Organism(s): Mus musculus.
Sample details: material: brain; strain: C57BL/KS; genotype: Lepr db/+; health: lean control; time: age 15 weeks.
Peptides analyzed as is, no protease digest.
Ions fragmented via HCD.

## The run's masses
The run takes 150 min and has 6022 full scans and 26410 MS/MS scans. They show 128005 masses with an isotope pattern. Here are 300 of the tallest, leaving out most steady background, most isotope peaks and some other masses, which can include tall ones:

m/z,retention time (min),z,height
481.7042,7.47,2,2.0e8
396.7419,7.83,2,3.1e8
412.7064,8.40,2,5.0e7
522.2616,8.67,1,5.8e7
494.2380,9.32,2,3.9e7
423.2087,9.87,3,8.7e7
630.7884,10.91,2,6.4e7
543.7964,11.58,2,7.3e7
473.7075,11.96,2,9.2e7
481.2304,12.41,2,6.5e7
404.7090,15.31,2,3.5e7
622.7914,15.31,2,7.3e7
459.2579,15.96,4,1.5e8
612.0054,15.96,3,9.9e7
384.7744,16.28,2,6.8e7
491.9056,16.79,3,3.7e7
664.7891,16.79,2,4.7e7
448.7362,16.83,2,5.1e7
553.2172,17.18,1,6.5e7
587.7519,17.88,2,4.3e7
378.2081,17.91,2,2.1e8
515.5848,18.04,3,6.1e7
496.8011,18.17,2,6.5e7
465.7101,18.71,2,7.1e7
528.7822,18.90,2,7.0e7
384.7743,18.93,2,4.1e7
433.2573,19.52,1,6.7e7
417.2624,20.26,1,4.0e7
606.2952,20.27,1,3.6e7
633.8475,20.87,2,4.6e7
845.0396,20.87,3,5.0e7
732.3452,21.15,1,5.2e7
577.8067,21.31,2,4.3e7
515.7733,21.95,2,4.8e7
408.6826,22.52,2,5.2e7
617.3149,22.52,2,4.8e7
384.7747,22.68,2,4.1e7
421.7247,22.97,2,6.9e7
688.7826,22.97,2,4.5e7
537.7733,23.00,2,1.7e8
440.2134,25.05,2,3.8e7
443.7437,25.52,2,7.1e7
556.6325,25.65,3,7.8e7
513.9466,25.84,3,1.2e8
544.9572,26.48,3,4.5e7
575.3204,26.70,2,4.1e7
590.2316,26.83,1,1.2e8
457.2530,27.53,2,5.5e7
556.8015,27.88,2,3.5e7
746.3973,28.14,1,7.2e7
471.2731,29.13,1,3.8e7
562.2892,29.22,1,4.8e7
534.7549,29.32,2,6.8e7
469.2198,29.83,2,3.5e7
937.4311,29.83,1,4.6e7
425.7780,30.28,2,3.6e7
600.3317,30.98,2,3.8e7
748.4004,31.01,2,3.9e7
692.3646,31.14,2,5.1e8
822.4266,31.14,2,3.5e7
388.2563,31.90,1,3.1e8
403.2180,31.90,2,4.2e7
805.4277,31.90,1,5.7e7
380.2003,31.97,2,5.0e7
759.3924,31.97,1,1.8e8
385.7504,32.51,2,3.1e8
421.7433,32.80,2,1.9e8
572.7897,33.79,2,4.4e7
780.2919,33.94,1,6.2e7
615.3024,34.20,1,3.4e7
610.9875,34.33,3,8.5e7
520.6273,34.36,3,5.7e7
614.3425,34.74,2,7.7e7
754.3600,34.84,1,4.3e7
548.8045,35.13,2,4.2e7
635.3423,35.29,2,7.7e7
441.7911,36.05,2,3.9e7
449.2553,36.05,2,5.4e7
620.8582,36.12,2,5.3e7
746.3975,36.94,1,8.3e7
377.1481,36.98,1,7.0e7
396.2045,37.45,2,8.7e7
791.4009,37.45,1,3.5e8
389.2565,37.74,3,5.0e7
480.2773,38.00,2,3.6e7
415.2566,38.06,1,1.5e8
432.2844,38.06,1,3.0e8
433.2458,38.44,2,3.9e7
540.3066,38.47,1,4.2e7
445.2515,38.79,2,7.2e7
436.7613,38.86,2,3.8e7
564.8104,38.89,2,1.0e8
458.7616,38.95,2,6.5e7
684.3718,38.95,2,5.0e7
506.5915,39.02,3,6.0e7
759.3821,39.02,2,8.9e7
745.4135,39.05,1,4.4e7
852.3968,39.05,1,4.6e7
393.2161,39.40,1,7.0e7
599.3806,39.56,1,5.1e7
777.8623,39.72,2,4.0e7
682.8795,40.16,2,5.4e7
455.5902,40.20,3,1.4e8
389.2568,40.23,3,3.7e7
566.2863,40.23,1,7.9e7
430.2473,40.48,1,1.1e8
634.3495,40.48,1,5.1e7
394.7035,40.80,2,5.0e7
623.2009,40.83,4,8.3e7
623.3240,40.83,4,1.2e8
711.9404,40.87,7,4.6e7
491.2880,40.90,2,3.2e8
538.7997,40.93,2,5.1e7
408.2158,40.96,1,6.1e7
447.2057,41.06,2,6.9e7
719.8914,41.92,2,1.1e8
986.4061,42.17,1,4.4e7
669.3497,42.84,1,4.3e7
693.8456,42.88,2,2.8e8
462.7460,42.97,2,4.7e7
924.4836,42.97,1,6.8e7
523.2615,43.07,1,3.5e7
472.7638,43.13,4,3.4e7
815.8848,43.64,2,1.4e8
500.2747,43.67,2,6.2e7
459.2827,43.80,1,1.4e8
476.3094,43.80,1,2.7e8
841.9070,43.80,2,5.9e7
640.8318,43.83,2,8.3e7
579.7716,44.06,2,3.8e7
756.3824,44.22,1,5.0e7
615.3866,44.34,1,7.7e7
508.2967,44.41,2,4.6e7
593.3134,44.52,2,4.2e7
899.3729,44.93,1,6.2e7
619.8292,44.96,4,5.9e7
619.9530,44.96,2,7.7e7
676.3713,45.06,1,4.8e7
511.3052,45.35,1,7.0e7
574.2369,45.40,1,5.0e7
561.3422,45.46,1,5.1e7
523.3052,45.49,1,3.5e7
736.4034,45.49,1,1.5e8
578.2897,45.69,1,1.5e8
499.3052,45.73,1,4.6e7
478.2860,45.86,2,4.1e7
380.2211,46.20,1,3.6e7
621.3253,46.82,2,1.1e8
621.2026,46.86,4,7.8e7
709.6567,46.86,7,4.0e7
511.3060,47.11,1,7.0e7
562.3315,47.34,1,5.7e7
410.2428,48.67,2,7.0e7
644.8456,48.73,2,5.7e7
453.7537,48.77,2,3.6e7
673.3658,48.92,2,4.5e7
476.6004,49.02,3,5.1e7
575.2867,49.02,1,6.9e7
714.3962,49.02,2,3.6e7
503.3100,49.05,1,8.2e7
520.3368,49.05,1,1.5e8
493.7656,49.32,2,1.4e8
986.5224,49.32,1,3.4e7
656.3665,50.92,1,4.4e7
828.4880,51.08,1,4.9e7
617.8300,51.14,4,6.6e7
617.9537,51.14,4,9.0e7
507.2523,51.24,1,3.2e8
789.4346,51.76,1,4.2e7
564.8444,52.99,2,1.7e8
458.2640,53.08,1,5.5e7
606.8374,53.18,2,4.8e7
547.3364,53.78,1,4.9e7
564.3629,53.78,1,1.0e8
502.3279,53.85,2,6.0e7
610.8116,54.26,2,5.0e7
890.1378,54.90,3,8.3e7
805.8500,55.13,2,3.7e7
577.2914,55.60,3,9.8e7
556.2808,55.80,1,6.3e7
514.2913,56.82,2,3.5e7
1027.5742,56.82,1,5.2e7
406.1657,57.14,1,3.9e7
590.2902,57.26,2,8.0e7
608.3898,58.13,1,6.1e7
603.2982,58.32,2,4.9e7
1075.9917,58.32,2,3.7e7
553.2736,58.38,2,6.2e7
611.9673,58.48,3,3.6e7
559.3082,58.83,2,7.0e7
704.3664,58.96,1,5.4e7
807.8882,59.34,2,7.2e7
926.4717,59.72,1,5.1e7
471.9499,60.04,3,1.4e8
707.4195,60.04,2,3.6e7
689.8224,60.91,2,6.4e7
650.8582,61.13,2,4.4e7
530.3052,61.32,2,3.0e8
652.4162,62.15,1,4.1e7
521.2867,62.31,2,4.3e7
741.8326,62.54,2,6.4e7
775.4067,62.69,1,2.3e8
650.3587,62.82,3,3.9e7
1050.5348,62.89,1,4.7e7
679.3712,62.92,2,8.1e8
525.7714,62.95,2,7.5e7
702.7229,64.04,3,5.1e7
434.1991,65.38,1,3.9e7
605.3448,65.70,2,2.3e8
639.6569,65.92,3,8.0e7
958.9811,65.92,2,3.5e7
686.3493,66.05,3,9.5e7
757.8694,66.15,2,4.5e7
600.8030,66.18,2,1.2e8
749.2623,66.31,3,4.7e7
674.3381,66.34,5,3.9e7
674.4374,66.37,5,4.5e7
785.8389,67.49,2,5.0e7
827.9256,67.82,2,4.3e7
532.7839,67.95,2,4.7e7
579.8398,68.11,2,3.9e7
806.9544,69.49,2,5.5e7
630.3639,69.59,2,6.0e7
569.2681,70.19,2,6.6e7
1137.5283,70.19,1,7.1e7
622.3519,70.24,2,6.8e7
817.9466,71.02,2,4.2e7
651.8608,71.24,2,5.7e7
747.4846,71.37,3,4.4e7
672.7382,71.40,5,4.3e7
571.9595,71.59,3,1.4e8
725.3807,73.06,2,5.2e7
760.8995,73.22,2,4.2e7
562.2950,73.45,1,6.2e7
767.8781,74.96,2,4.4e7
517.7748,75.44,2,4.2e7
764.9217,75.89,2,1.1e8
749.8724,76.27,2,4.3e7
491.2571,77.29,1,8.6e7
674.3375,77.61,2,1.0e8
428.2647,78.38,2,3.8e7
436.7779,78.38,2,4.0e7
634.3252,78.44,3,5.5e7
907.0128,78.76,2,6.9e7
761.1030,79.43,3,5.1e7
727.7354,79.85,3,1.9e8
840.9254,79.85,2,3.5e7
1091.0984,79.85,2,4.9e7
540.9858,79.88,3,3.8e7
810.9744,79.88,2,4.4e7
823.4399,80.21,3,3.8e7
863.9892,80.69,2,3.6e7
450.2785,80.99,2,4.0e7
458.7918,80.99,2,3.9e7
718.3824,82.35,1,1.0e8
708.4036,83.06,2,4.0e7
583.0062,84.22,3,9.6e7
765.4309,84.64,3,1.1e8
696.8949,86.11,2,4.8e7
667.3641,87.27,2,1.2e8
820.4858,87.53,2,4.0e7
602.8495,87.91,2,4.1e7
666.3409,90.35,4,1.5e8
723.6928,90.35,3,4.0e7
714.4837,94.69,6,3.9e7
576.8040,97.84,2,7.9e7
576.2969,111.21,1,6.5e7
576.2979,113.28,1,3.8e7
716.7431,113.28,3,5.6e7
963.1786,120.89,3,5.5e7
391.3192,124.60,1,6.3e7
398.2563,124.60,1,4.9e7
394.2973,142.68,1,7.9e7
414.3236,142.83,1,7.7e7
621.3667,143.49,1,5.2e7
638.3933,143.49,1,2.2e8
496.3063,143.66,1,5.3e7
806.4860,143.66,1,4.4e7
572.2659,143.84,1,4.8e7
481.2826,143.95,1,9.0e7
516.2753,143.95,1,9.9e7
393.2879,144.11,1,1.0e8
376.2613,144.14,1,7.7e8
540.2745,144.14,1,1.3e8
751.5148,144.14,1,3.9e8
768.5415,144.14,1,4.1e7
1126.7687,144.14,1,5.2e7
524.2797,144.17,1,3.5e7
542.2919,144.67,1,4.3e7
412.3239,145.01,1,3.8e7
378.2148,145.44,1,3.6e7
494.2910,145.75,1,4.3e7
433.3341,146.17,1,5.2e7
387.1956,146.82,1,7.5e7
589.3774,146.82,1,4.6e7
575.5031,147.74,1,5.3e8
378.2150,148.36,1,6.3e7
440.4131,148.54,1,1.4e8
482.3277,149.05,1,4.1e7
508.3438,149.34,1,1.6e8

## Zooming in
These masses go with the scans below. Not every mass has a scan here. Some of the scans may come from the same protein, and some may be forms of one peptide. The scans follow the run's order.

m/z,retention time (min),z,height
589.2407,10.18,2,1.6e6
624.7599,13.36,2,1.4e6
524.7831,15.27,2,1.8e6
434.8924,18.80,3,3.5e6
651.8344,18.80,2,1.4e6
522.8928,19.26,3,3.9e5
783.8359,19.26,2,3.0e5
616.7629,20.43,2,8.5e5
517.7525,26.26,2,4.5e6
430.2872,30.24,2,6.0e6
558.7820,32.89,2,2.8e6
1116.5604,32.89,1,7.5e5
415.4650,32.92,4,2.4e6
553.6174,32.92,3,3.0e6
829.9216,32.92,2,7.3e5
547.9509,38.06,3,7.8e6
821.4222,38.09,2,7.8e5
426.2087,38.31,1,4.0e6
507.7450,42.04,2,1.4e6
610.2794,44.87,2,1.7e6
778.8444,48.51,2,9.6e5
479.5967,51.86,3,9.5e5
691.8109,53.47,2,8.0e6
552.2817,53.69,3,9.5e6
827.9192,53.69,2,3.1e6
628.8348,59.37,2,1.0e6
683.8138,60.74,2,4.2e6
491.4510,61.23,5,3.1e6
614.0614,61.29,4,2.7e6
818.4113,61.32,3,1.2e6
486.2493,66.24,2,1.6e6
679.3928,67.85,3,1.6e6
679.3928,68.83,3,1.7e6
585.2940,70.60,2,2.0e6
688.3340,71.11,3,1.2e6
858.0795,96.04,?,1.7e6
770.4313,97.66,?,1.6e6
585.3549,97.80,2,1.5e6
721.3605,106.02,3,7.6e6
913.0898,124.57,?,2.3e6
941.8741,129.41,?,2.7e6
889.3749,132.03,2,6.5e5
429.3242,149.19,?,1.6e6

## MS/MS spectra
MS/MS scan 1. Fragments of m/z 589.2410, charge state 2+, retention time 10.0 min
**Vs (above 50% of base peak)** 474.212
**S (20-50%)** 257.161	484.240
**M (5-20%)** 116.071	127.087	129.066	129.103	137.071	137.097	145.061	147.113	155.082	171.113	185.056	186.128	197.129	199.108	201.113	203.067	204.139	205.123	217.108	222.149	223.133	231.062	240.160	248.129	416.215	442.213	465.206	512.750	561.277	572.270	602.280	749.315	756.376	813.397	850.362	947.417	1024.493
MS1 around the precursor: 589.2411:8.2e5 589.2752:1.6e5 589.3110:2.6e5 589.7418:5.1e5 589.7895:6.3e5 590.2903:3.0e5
Peak annotations: 147.113 = y1; 416.215 = y4; 602.280 = y6; 749.315 = y7; 850.362 = y8; 947.417 = y9; 474.212 = y9++; 231.062 = b2; 129.103 = y1-H2O; 442.213 = y9-CH4SO++; 465.206 = y9-H2O++; 203.067 = a2
Best hit: DDPTM[+15.9949]GEGPDK, firm
From: Syntaxin-binding protein 1 (Stxbp1, O08599)

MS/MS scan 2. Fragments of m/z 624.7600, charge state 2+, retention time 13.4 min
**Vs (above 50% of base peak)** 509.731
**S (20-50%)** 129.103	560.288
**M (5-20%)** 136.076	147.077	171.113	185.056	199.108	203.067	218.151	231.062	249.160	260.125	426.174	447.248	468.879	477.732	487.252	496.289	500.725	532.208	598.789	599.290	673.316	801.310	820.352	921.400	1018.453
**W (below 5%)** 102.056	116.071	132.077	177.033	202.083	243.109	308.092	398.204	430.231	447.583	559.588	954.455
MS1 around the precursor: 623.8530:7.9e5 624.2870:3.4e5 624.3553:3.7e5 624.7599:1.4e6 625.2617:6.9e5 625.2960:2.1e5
Against scan 1, the neutral mass is about 71.04 Da heavier. The peaks in common include that scan's b2. Moved by the same mass: scan 1's y1 to 218.151 (y2 here), y4 to 487.252 (y5 here), y6 to 673.316 (y7 here), y7 to 820.352 (y8 here), y8 to 921.400 (y9 here).
Peak annotations: 218.151 = y2; 430.231 = y4; 487.252 = y5; 673.316 = y7; 820.352 = y8; 921.400 = y9; 1018.453 = y10; 509.731 = y10++; 231.062 = b2; 954.455 = y10-CH4SO; 477.732 = y10-CH4SO++; 500.725 = y10-H2O++; 203.067 = a2; 171.113 = internal PT-CO; 199.108 = internal PT; 398.204 = internal GPDK; 532.208 = internal PTM[+15.9949]GE; 102.056 = immonium E
Best hit: DDPTM[+15.9949]GEGPDKA, firm
From: Syntaxin-binding protein 1 (Stxbp1, O08599)

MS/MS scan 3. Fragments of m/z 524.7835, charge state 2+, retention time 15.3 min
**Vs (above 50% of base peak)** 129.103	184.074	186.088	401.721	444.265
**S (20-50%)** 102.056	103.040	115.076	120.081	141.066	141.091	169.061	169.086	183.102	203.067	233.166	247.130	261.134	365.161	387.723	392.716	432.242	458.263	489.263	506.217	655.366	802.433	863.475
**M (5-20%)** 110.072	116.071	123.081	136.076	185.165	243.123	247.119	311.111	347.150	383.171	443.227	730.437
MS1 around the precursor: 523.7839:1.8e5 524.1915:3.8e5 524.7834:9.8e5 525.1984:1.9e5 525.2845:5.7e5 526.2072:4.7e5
Peak annotations: 247.130 = y2; 863.475 = y7; 432.242 = y7++; 489.263 = y8++; 186.088 = b2; 655.366 = b6; 802.433 = b7; 401.721 = b7++; 458.263 = b8++; 169.061 = b2-NH3; 392.716 = b7-H2O++; 120.081 = immonium F
Best hit: ANANRKFLD, firm
From: V-type proton ATPase subunit E 1 (Atp6v1e1, P50518)

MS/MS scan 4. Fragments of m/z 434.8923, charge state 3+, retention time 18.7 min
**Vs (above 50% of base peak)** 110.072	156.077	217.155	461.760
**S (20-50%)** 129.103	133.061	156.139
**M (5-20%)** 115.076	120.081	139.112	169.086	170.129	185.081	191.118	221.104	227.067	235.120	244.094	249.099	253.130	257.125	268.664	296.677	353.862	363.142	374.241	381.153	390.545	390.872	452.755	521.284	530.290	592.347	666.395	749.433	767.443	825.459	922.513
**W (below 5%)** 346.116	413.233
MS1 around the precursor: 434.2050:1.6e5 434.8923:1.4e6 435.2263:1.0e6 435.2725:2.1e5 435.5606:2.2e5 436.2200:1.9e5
Peak annotations: 156.077 = y1; 257.125 = y2; 825.459 = y7; 413.233 = y7++; 922.513 = y8; 461.760 = y8++; 530.290 = y9++; 353.862 = y9+++; 244.094 = b2; 381.153 = b3; 452.755 = y8-H2O++; 521.284 = y9-H2O++; 227.067 = b2-NH3; 363.142 = b3-H2O; 235.120 = internal HP; 666.395 = internal PADRIL; 110.072 = immonium H
Best hit: DQHPADRILTH, firm
From: SPARC-like protein 1 (Sparcl1, P70663)

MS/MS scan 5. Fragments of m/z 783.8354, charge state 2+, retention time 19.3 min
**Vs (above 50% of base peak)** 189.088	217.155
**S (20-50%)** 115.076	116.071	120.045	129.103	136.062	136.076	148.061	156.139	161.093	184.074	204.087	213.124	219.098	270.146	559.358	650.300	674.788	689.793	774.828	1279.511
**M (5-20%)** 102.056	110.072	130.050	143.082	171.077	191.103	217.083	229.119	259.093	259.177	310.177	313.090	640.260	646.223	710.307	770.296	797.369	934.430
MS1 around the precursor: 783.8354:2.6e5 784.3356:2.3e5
Peak annotations: 148.061 = y1; 219.098 = y2; 650.300 = y6; 797.369 = y7; 934.430 = y8; 1279.511 = y11; 640.260 = y11++; 689.793 = y12++; 189.088 = b2; 770.296 = b7; 674.788 = b12++; 710.307 = b13++; 130.050 = y1-H2O; 171.077 = b2-H2O; 270.146 = b3-H2O; 161.093 = a2; 774.828 = prec-H2O++; 217.083 = internal TD; 102.056 = immonium E; 110.072 = immonium H
Best hit: STVDDDHFKSTDAE, firm
From: Replication protein A 32 kDa subunit (Rpa2, Q62193)

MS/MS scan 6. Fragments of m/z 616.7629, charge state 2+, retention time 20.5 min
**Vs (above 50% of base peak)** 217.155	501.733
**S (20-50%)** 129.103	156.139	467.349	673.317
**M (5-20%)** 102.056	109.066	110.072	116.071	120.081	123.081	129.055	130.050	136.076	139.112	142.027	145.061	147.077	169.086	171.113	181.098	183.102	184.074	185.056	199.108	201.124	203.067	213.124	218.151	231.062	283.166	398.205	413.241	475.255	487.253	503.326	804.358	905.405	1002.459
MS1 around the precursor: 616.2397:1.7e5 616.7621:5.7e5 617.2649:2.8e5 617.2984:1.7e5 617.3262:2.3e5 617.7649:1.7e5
Against scan 2, the neutral mass is about 15.99 Da lighter. Shared peaks include scan 2's b2, y2, y5 and y7. Moved by the same mass, divided by the ion's charge: that scan's y8 to 804.358, y9 to 905.405, y10 to 1002.459, y10++ to 501.733.
Peak annotations: 218.151 = y2; 487.253 = y5; 673.317 = y7; 804.358 = y8; 905.405 = y9; 1002.459 = y10; 501.733 = y10++; 231.062 = b2; 201.124 = y2-NH3; 203.067 = a2; 398.205 = internal GPDK; 102.056 = immonium E
Best hit: DDPTMGEGPDKA, firm
From: Syntaxin-binding protein 1 (Stxbp1, O08599)

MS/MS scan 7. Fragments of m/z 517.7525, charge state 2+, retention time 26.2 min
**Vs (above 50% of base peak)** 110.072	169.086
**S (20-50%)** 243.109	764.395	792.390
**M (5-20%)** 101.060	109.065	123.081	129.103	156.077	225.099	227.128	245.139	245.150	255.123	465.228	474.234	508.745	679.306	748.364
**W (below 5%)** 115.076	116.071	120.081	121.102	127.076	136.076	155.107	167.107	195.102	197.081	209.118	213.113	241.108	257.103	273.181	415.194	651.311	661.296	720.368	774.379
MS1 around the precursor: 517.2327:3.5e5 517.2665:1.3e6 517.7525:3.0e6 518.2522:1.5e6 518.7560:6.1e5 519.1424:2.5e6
Peak annotations: 243.109 = y2; 415.194 = b3; 679.306 = b5; 792.390 = b6; 465.228 = b7++; 225.099 = y2-H2O; 661.296 = b5-H2O; 774.379 = b6-H2O; 116.071 = a1; 651.311 = a5; 764.395 = a6; 508.745 = prec-H2O++; 110.072 = immonium H; 136.076 = immonium Y
Best hit: [+42.0106]-TDRYTIHS, firm
From: Splicing factor 3B subunit 5 (Sf3b5, Q923D4)

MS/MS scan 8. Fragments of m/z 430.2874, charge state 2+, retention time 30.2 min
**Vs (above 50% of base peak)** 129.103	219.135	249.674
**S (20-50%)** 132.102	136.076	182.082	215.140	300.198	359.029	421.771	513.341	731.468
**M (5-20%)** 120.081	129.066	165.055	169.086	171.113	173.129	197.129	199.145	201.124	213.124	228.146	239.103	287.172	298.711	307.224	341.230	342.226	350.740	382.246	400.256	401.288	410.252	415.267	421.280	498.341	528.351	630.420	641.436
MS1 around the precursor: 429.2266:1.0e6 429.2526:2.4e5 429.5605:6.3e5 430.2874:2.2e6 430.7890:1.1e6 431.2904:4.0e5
Peak annotations: 132.102 = y1; 219.135 = y2; 630.420 = y6; 731.468 = y7; 287.172 = b3; 415.267 = b4; 528.351 = b5; 641.436 = b6; 201.124 = y2-H2O; 213.124 = b2-NH3; 421.280 = prec-H2O++; 421.771 = prec-NH3++; 400.256 = internal TGKL
Best hit: KTGKLISL, firm
From: Procathepsin L (Ctsl, P06797) (or a close relative)

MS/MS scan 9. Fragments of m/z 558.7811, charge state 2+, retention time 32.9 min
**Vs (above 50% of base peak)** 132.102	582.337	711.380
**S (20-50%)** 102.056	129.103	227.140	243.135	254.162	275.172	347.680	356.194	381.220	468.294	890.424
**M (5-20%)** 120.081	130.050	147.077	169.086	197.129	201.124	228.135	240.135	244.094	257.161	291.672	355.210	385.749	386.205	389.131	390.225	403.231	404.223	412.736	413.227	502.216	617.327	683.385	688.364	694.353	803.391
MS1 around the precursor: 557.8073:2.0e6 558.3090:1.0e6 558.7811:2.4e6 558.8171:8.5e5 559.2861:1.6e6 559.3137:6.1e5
Peak annotations: 147.077 = y1; 275.172 = y2; 403.231 = y3; 617.327 = y5; 688.364 = y6; 803.391 = y7; 890.424 = y8; 227.140 = b2; 130.050 = y1-NH3; 257.161 = y2-H2O; 386.205 = y3-NH3; 389.131 = internal SDAD
Best hit: [+42.0106]-ALSDADVQKQ, good
From: V-type proton ATPase subunit E 1 (Atp6v1e1, P50518)

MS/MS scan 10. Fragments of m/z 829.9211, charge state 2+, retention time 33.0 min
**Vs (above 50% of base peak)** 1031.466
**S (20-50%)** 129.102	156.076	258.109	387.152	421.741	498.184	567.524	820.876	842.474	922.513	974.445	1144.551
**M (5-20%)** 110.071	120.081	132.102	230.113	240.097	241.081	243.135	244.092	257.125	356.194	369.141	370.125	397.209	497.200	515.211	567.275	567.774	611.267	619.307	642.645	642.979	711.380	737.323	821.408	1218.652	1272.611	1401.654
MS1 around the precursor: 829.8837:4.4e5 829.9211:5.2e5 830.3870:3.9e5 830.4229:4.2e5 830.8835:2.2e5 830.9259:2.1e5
Against scan 4, this peptide measures about 356.17 Da heavier. Recurring here: that scan's y1, y2 and y8. Moved by the same mass: that scan's b3 to 737.323 (b6 here).
Peak annotations: 156.076 = y1; 257.125 = y2; 922.513 = y8; 244.092 = b2; 737.323 = b6; 1272.611 = b11-NH3; 821.408 = prec-NH3++; 110.071 = immonium H
Best hit: NELDQHPADRILTH, good
From: SPARC-like protein 1 (Sparcl1, P70663)
Another precursor seems to contribute: QEEQLGPEESREEV, charge 2, m/z 829.88; its peaks: 258.109 = b2; 387.152 = b3; 515.211 = b4; 619.307 = y5; 974.445 = y8; 1031.466 = y9; 1144.551 = y10; 1401.654 = y12

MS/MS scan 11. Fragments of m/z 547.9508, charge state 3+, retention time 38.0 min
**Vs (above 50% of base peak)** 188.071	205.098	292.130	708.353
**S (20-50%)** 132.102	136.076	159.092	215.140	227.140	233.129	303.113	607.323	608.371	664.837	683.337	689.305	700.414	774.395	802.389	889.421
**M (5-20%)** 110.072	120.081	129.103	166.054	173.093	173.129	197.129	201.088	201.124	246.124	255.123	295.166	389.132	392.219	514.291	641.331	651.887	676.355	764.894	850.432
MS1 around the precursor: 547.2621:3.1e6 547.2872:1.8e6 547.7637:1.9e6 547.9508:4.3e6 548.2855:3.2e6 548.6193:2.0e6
Peak annotations: 166.054 = y1; 303.113 = y2; 514.291 = y8++; 607.323 = y10++; 664.837 = y11++; 708.353 = y12++; 764.894 = y13++; 227.140 = b2; 676.355 = y12-CH4SO++; 389.132 = internal SDAD; 110.072 = immonium H
Best hit: [+42.0106]-ALSDADVQKQIKHM[+15.9949], firm
From: V-type proton ATPase subunit E 1 (Atp6v1e1, P50518)

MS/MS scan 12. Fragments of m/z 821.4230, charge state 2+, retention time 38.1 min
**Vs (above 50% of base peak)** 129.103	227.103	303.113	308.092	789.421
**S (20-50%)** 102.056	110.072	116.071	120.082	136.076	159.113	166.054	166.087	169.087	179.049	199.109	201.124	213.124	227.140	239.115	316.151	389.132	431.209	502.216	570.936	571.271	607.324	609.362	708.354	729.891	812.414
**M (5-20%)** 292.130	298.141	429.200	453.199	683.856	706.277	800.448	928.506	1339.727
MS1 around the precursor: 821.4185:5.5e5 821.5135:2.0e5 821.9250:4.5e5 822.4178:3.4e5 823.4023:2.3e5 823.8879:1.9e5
The same neutral mass as scan 11, in a different charge state and at about the same time. Shared peaks include scan 11's b2, y1, y2, y10++ and y12++.
Peak annotations: 166.054 = y1; 303.113 = y2; 431.209 = y3; 800.448 = y6; 928.506 = y7; 607.324 = y10++; 708.354 = y12++; 227.140 = b2; 429.200 = b4; 1339.727 = b12; 102.056 = y1-CH4SO; 239.115 = y2-CH4SO; 729.891 = b13-H2O++; 789.421 = prec-CH4SO++; 812.414 = prec-H2O++; 298.141 = internal LSD-H2O; 316.151 = internal LSD; 389.132 = internal SDAD; 110.072 = immonium H
Best hit: [+42.0106]-ALSDADVQKQIKHM[+15.9949], firm
From: V-type proton ATPase subunit E 1 (Atp6v1e1, P50518)

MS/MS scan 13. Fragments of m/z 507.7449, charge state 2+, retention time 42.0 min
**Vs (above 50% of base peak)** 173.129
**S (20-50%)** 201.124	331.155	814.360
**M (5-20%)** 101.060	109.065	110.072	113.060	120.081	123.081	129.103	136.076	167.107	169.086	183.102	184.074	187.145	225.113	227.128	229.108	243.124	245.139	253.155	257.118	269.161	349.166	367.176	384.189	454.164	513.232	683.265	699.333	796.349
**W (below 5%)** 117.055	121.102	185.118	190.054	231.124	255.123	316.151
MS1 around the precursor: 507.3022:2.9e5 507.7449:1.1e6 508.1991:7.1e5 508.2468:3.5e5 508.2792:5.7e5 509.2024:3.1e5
Peak annotations: 269.161 = y2; 384.189 = y3; 513.232 = y4; 257.118 = y4++; 699.333 = y6; 814.360 = y7; 201.124 = b2; 316.151 = b3; 796.349 = y7-H2O; 173.129 = a2; 110.072 = immonium H
Best hit: SIDSVEDHL, firm
From: Peroxiredoxin-6 (Prdx6, O08709)

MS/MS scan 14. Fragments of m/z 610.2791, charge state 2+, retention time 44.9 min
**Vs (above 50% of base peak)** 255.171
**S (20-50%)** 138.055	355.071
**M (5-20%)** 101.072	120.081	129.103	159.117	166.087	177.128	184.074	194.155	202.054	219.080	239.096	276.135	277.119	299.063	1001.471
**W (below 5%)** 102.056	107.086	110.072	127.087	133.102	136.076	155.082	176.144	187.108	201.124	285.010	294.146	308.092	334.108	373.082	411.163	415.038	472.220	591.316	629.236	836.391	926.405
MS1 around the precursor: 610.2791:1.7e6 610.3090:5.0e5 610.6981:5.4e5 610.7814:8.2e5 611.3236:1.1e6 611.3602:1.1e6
Peak annotations: 166.087 = y1; 294.146 = y2; 591.316 = y5; 1001.471 = y9; 219.080 = b2; 334.108 = b3; 629.236 = b6; 926.405 = b9; 276.135 = y2-H2O; 277.119 = y2-NH3; 155.082 = b2-CH4SO; 101.072 = immonium Q; 110.072 = immonium H; 120.081 = immonium F
Best hit: AM[+15.9949]DASHPSLQF, firm
From: Procathepsin L (Ctsl, P06797)

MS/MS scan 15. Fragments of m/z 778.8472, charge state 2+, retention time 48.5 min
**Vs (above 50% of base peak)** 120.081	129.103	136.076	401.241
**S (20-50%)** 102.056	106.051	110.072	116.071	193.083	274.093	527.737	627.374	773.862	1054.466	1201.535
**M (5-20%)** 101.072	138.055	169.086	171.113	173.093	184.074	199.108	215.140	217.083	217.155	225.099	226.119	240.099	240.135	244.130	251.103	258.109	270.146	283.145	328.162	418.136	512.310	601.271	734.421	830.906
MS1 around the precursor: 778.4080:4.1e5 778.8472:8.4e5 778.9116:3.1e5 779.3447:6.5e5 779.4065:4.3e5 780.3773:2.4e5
Peak annotations: 106.051 = y1; 193.083 = y2; 1054.466 = b10; 527.737 = b10++; 1201.535 = b11; 601.271 = b11++; 101.072 = immonium Q; 110.072 = immonium H; 120.081 = immonium F; 136.076 = immonium Y
Best hit: AM[+15.9949]DASHPSLQFYSS, good
From: Procathepsin L (Ctsl, P06797)

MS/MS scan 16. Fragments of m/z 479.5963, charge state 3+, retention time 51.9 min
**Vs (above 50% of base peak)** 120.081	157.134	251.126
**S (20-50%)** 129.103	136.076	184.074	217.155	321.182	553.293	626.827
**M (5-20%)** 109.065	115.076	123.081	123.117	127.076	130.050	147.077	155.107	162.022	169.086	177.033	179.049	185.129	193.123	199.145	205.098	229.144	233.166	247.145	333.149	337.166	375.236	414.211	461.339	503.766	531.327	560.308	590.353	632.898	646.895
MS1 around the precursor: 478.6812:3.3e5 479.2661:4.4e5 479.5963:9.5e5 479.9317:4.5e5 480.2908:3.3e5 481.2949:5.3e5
Peak annotations: 553.293 = y10++; 626.827 = y11++; 185.129 = b2; 157.134 = a2; 120.081 = immonium F
Best hit: ALFGANANRKFLD, tentative
From: V-type proton ATPase subunit E 1 (Atp6v1e1, P50518), if the peptide is right

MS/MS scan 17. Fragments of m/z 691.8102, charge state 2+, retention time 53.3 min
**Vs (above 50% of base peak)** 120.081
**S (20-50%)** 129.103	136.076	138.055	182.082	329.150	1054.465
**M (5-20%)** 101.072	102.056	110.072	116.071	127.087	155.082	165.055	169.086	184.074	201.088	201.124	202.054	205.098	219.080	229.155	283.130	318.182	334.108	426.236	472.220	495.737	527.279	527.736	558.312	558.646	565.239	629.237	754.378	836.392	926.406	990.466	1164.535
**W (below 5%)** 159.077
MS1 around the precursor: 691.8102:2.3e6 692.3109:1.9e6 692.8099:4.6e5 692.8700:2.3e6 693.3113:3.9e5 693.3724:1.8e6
Relative to scan 14, the neutral mass is about 163.06 Da heavier. Shared peaks include that scan's b2, b3, b6 and b9. Shifted by that mass: that scan's y1 to 329.150 (y2 here), y5 to 754.378 (y6 here), y9 to 1164.535 (y10 here).
Peak annotations: 182.082 = y1; 329.150 = y2; 754.378 = y6; 1164.535 = y10; 219.080 = b2; 334.108 = b3; 629.237 = b6; 926.406 = b9; 1054.465 = b10; 527.736 = b10++; 155.082 = b2-CH4SO; 565.239 = b6-CH4SO; 990.466 = b10-CH4SO; 159.077 = internal AS; 201.124 = internal SL; 426.236 = internal PSLQ; 101.072 = immonium Q; 110.072 = immonium H; 120.081 = immonium F; 136.076 = immonium Y
Best hit: AM[+15.9949]DASHPSLQFY, firm
From: Procathepsin L (Ctsl, P06797)

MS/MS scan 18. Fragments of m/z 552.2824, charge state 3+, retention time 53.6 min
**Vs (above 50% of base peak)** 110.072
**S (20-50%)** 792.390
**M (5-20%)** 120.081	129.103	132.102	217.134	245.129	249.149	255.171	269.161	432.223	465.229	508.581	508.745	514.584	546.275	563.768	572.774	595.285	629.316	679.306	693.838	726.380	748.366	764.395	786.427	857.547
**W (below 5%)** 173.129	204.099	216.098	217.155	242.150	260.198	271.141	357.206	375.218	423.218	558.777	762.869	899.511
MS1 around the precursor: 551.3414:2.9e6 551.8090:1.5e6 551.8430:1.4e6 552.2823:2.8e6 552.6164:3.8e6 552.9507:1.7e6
Against scan 7, this peptide measures about 620.33 Da heavier. Shared peaks include scan 7's b5, b6 and b7++.
Peak annotations: 132.102 = y1; 269.161 = y2; 726.380 = y6; 432.223 = y7++; 679.306 = b5; 792.390 = b6; 465.229 = b7++; 508.745 = b8++; 572.774 = b9++; 629.316 = b10++; 693.838 = b11++; 423.218 = y7-H2O++; 563.768 = b9-H2O++; 764.395 = a6; 546.275 = prec-H2O+++; 216.098 = internal SQ; 242.150 = internal QL; 110.072 = immonium H
Best hit: [+42.0106]-TDRYTIHSQLEHL, firm
From: Splicing factor 3B subunit 5 (Sf3b5, Q923D4)

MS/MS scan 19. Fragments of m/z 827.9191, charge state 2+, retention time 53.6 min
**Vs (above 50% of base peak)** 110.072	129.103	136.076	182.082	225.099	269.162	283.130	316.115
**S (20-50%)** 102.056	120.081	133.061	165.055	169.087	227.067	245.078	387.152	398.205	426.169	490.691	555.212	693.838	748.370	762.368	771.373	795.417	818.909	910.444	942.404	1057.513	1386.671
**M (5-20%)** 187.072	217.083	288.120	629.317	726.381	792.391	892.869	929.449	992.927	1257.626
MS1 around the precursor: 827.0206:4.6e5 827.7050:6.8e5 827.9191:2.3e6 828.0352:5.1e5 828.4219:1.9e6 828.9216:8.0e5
Same neutral mass as scan 18, in a different charge state and at about the same time. Shared peaks include that scan's b6, b10++, b11++, y2 and y6.
Peak annotations: 269.162 = y2; 398.205 = y3; 726.381 = y6; 792.391 = b6; 929.449 = b7; 1257.626 = b10; 629.317 = b10++; 1386.671 = b11; 693.838 = b11++; 762.368 = b12++; 818.909 = prec-H2O++; 102.056 = immonium E; 110.072 = immonium H; 136.076 = immonium Y
Best hit: [+42.0106]-TDRYTIHSQLEHL, good
From: Splicing factor 3B subunit 5 (Sf3b5, Q923D4)

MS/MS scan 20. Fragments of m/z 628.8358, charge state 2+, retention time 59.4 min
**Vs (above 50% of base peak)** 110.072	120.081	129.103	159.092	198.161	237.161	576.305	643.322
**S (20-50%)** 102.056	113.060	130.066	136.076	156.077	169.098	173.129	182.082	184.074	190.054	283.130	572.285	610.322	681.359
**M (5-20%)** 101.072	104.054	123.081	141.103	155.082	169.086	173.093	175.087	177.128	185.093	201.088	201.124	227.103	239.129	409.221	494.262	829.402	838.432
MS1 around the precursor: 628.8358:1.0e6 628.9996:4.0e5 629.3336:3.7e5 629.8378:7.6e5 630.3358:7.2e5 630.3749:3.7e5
Peak annotations: 182.082 = y1; 283.130 = y2; 576.305 = y5; 185.093 = b2; 610.322 = b6; 681.359 = b7; 101.072 = immonium Q; 136.076 = immonium Y
Best hit: PSPSLQAPPVTY, good
From: Proline rich 36 (Prr36, E9PV26)

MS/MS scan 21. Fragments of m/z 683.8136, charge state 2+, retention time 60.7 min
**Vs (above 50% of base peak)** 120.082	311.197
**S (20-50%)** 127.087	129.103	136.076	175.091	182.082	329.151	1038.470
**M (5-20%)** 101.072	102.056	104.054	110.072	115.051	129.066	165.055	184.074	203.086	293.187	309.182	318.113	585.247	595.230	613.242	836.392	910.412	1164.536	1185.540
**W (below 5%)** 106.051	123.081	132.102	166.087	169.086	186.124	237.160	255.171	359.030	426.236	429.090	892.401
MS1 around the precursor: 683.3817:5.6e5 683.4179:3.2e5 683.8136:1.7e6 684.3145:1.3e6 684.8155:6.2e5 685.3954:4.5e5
Compared with scan 17, this peptide measures about 15.99 Da lighter. Recurring here: scan 17's y1, y2 and y10. Shifted by that mass: scan 17's b2 to 203.086, b3 to 318.113, b6 to 613.242, b9 to 910.412, b10 to 1038.470.
Peak annotations: 182.082 = y1; 329.151 = y2; 1164.536 = y10; 203.086 = b2; 318.113 = b3; 613.242 = b6; 910.412 = b9; 1038.470 = b10; 1185.540 = b11; 595.230 = b6-H2O; 892.401 = b9-H2O; 175.091 = a2; 585.247 = a6; 426.236 = internal PSLQ; 101.072 = immonium Q; 104.054 = immonium M; 110.072 = immonium H; 120.082 = immonium F; 136.076 = immonium Y
Best hit: AMDASHPSLQFY, firm
From: Procathepsin L (Ctsl, P06797)

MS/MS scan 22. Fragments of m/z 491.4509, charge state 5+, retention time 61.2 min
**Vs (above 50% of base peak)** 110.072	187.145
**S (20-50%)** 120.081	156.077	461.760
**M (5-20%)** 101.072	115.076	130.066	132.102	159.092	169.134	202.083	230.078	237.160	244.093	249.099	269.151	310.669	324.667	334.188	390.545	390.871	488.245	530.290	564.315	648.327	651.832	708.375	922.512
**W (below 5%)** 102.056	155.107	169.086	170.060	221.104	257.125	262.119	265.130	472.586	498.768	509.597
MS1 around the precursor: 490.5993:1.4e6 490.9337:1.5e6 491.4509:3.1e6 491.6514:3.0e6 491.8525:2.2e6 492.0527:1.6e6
Compared with scan 10, the neutral mass is about 794.39 Da heavier. Recurring here: that scan's y1, y2 and y8.
Peak annotations: 156.077 = y1; 257.125 = y2; 922.512 = y8; 461.760 = y8++; 530.290 = y9++; 651.832 = y11++; 708.375 = y12++; 472.586 = y12+++; 334.188 = b3; 648.327 = b5; 324.667 = b5++; 169.134 = a2; 244.093 = internal NE; 262.119 = internal FN; 101.072 = immonium Q; 102.056 = immonium E; 110.072 = immonium H; 120.081 = immonium F; 159.092 = immonium W
Best hit: PVHWQFNELDQHPADRILTH, good
From: SPARC-like protein 1 (Sparcl1, P70663)

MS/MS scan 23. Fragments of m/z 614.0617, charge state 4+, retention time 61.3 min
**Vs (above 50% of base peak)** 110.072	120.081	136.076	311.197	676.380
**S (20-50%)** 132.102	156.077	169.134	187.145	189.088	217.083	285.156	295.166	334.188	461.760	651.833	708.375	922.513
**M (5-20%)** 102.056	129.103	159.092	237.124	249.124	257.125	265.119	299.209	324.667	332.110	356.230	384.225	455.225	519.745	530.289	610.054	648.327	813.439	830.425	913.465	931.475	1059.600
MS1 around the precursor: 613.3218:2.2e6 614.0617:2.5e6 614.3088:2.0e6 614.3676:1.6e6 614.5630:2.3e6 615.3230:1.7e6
Same neutral mass as scan 22, in a different charge state and at about the same time. Recurring here: that scan's b5++, y1, y2, y8, y8++, y9++, y11++ and y12++.
Peak annotations: 156.077 = y1; 257.125 = y2; 922.513 = y8; 461.760 = y8++; 530.289 = y9++; 651.833 = y11++; 708.375 = y12++; 334.188 = b3; 648.327 = b5; 324.667 = b5++; 455.225 = b7++; 519.745 = b8++; 311.197 = y5-H2O++; 169.134 = a2; 102.056 = immonium E; 110.072 = immonium H; 120.081 = immonium F; 159.092 = immonium W
Best hit: PVHWQFNELDQHPADRILTH, good
From: SPARC-like protein 1 (Sparcl1, P70663)

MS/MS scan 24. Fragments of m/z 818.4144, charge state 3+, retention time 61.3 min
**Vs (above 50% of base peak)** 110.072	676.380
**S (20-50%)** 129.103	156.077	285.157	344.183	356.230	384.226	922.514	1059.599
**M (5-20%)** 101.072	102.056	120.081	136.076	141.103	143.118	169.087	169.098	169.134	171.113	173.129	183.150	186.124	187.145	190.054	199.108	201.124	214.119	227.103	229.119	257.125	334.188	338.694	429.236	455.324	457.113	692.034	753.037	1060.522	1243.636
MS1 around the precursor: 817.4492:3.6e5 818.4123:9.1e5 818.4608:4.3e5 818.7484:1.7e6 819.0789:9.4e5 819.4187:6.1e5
The same neutral mass as scan 22, in a different charge state and at about the same time. Shared peaks include scan 22's b3, y1, y2 and y8.
Peak annotations: 156.077 = y1; 257.125 = y2; 922.514 = y8; 1060.522 = y17++; 753.037 = y18+++; 334.188 = b3; 169.134 = a2; 101.072 = immonium Q; 102.056 = immonium E; 110.072 = immonium H; 120.081 = immonium F
Best hit: PVHWQFNELDQHPADRILTH, tentative
From: SPARC-like protein 1 (Sparcl1, P70663), if the peptide is right

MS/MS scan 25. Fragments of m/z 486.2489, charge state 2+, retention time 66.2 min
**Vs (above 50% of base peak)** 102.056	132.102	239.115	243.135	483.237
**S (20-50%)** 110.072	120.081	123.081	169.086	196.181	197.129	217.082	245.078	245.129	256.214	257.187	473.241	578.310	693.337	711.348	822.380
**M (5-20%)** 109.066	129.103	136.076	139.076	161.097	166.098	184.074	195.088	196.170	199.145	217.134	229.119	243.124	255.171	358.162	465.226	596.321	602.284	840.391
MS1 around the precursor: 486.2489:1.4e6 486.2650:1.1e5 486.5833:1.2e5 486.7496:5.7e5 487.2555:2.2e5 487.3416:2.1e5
Peak annotations: none made
Best hit: not identified

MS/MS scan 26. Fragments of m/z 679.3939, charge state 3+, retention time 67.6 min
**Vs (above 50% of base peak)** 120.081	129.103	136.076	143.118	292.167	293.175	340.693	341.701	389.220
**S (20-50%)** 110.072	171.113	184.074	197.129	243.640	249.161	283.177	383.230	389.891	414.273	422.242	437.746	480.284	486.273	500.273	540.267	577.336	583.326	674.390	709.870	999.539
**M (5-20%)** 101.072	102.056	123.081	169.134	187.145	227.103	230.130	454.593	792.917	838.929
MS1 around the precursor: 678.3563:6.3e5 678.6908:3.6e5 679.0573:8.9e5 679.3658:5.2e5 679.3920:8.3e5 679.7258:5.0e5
Peak annotations: 292.167 = b3; 389.220 = b4; 486.273 = b5; 583.326 = b6
Best hit: PPPPPPPPPPAPRGRTPPTL, tentative
From: Disabled homolog 2-interacting protein (Dab2ip, Q3UHC7), if the peptide is right

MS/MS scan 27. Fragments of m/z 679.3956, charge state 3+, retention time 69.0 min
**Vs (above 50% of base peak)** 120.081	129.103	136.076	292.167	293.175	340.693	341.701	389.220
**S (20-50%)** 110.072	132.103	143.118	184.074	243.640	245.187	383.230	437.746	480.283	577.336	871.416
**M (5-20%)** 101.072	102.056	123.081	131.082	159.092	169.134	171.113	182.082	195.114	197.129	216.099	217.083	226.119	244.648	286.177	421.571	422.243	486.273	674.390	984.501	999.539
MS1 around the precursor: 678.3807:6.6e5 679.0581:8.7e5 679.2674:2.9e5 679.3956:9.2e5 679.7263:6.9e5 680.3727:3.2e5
Peak annotations: 132.103 = y1; 195.114 = b2; 292.167 = b3; 389.220 = b4; 486.273 = b5
Best hit: PPPPPPPPPPAPRGRTPPTL, good
From: Disabled homolog 2-interacting protein (Dab2ip, Q3UHC7)

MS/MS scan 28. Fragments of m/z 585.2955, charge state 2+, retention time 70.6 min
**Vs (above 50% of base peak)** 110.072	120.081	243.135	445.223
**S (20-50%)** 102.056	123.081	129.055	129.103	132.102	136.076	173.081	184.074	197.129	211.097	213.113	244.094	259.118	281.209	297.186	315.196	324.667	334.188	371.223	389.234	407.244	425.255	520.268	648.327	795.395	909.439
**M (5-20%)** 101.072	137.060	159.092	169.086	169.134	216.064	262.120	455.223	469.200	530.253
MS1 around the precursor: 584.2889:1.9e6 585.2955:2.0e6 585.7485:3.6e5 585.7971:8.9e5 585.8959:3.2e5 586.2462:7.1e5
Against scan 23, the neutral mass is about 1283.64 Da lighter. The peaks in common include scan 23's b3, b5, b5++ and b7++.
Peak annotations: 132.102 = y1; 197.129 = b2; 334.188 = b3; 520.268 = b4; 648.327 = b5; 324.667 = b5++; 795.395 = b6; 909.439 = b7; 455.223 = b7++; 243.135 = y2-H2O; 169.134 = a2; 244.094 = internal NE; 262.120 = internal FN; 101.072 = immonium Q; 102.056 = immonium E; 110.072 = immonium H; 120.081 = immonium F; 159.092 = immonium W
Best hit: PVHWQFNEL, firm
From: SPARC-like protein 1 (Sparcl1, P70663)

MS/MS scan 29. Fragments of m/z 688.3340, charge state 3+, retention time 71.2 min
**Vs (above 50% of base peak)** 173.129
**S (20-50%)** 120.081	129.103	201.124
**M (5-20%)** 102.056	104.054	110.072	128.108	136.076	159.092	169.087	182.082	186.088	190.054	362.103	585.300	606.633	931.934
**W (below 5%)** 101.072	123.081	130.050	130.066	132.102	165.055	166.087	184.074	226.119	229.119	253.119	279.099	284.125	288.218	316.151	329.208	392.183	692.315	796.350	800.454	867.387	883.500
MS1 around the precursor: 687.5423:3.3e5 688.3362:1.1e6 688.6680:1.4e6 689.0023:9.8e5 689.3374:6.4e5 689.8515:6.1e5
Peak annotations: 182.082 = y1; 253.119 = y2; 931.934 = y16++; 201.124 = b2; 316.151 = b3; 173.129 = a2; 186.088 = internal NA; 229.119 = internal ID; 102.056 = immonium E; 110.072 = immonium H; 136.076 = immonium Y; 159.092 = immonium W
Best hit: SIDSVEDHLAWSKDINAY, tentative
From: Peroxiredoxin-6 (Prdx6, O08709), if the peptide is right

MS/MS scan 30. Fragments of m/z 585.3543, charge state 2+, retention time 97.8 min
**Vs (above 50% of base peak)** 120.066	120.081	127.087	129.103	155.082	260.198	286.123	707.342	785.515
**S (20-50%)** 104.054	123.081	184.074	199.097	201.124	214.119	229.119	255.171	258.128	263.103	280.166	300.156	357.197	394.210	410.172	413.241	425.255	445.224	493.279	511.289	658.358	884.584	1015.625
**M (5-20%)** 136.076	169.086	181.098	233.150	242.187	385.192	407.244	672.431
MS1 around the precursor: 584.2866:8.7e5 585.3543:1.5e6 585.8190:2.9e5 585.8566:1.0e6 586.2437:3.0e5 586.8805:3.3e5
Peak annotations: 260.198 = y2; 672.431 = y6; 785.515 = y7; 884.584 = y8; 1015.625 = y9; 155.082 = b2; 286.123 = b3; 385.192 = b4; 242.187 = y2-H2O; 511.289 = b10-NH3++; 127.087 = a2; 258.128 = a3; 357.197 = a4; 300.156 = internal LDA; 413.241 = internal LDAL; 104.054 = immonium M
Best hit: GPMVLDALIKI, firm
From: Succinate dehydrogenase [ubiquinone] iron-sulfur subunit, mitochondrial (Sdhb, Q9CQA3)

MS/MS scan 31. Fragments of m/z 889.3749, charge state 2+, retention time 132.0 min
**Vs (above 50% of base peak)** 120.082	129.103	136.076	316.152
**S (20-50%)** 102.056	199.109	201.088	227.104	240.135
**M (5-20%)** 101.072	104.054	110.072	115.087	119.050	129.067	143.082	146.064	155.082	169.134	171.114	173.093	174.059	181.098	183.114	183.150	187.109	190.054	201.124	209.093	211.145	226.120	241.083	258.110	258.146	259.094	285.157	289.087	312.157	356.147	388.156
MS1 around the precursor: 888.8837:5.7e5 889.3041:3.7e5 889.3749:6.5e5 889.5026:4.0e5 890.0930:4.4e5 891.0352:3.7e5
Peak annotations: none made
Best hit: unknown

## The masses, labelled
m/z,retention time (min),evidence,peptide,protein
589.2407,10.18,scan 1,DDPTM[+15.9949]GEGPDK,Stxbp1
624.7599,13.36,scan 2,DDPTM[+15.9949]GEGPDKA,Stxbp1
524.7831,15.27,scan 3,ANANRKFLD,Atp6v1e1
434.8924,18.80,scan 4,DQHPADRILTH,Sparcl1
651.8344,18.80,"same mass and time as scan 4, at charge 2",DQHPADRILTH,Sparcl1
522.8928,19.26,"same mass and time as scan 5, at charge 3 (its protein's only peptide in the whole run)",STVDDDHFKSTDAE,Rpa2 (rests on one peptide)
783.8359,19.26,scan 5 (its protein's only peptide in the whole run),STVDDDHFKSTDAE,Rpa2 (rests on one peptide)
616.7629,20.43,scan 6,DDPTMGEGPDKA,Stxbp1
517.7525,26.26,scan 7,[+42.0106]-TDRYTIHS,Sf3b5
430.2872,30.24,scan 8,KTGKLISL,Ctsl (or a close relative)
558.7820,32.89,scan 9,[+42.0106]-ALSDADVQKQ,Atp6v1e1
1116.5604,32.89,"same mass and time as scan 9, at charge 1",[+42.0106]-ALSDADVQKQ,Atp6v1e1
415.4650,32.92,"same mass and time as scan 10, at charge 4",NELDQHPADRILTH,Sparcl1
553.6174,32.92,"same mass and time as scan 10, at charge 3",NELDQHPADRILTH,Sparcl1
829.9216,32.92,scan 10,NELDQHPADRILTH,Sparcl1
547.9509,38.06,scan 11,[+42.0106]-ALSDADVQKQIKHM[+15.9949],Atp6v1e1
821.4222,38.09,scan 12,[+42.0106]-ALSDADVQKQIKHM[+15.9949],Atp6v1e1
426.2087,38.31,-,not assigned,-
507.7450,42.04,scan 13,SIDSVEDHL,Prdx6
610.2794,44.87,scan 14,AM[+15.9949]DASHPSLQF,Ctsl
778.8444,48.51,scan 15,AM[+15.9949]DASHPSLQFYSS,Ctsl
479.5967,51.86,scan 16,ALFGANANRKFLD (uncertain),"Atp6v1e1, if the peptide is right"
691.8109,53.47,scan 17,AM[+15.9949]DASHPSLQFY,Ctsl
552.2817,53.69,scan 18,[+42.0106]-TDRYTIHSQLEHL,Sf3b5
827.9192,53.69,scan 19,[+42.0106]-TDRYTIHSQLEHL,Sf3b5
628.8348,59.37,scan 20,PSPSLQAPPVTY,Prr36
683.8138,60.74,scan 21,AMDASHPSLQFY,Ctsl
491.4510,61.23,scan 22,PVHWQFNELDQHPADRILTH,Sparcl1
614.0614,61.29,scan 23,PVHWQFNELDQHPADRILTH,Sparcl1
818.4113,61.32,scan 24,PVHWQFNELDQHPADRILTH (uncertain),"Sparcl1, if the peptide is right"
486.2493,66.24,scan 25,not assigned,-
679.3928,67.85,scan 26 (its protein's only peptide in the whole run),PPPPPPPPPPAPRGRTPPTL (uncertain),"Dab2ip, if the peptide is right (rests on one peptide)"
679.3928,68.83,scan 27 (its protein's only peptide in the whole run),PPPPPPPPPPAPRGRTPPTL,Dab2ip (rests on one peptide)
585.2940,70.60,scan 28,PVHWQFNEL,Sparcl1
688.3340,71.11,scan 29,SIDSVEDHLAWSKDINAY (uncertain),"Prdx6, if the peptide is right"
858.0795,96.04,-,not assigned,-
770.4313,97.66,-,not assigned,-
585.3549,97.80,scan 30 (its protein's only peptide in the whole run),GPMVLDALIKI,Sdhb (rests on one peptide)
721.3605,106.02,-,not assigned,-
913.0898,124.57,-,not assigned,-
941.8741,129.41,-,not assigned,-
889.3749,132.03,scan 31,not assigned,-
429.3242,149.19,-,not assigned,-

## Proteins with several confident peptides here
- Scans 1, 2 and 6: 2 peptides of Syntaxin-binding protein 1 (Stxbp1, O08599). These scans cover residues 215-226 of its 594 residues.
- Scans 3, 9, 11 and 12: 3 peptides of V-type proton ATPase subunit E 1 (Atp6v1e1, P50518). These scans cover residues 2-15 and 218-226 of its 226 residues. Scan 16 may belong here too.
- Scans 4, 10, 22, 23 and 28: 4 peptides of SPARC-like protein 1 (Sparcl1, P70663). These scans cover residues 577-596 of its 650 residues. Scan 24 may belong here too.
- Scans 7, 18 and 19: 2 peptides of Splicing factor 3B subunit 5 (Sf3b5, Q923D4). These scans cover residues 2-14 of its 86 residues.
- Scans 8, 14, 15, 17 and 21: 4 peptides of Procathepsin L (Ctsl, P06797). These scans cover residues 154-161 and 248-261 of its 334 residues. 1 of the peptides could also come from a close relative.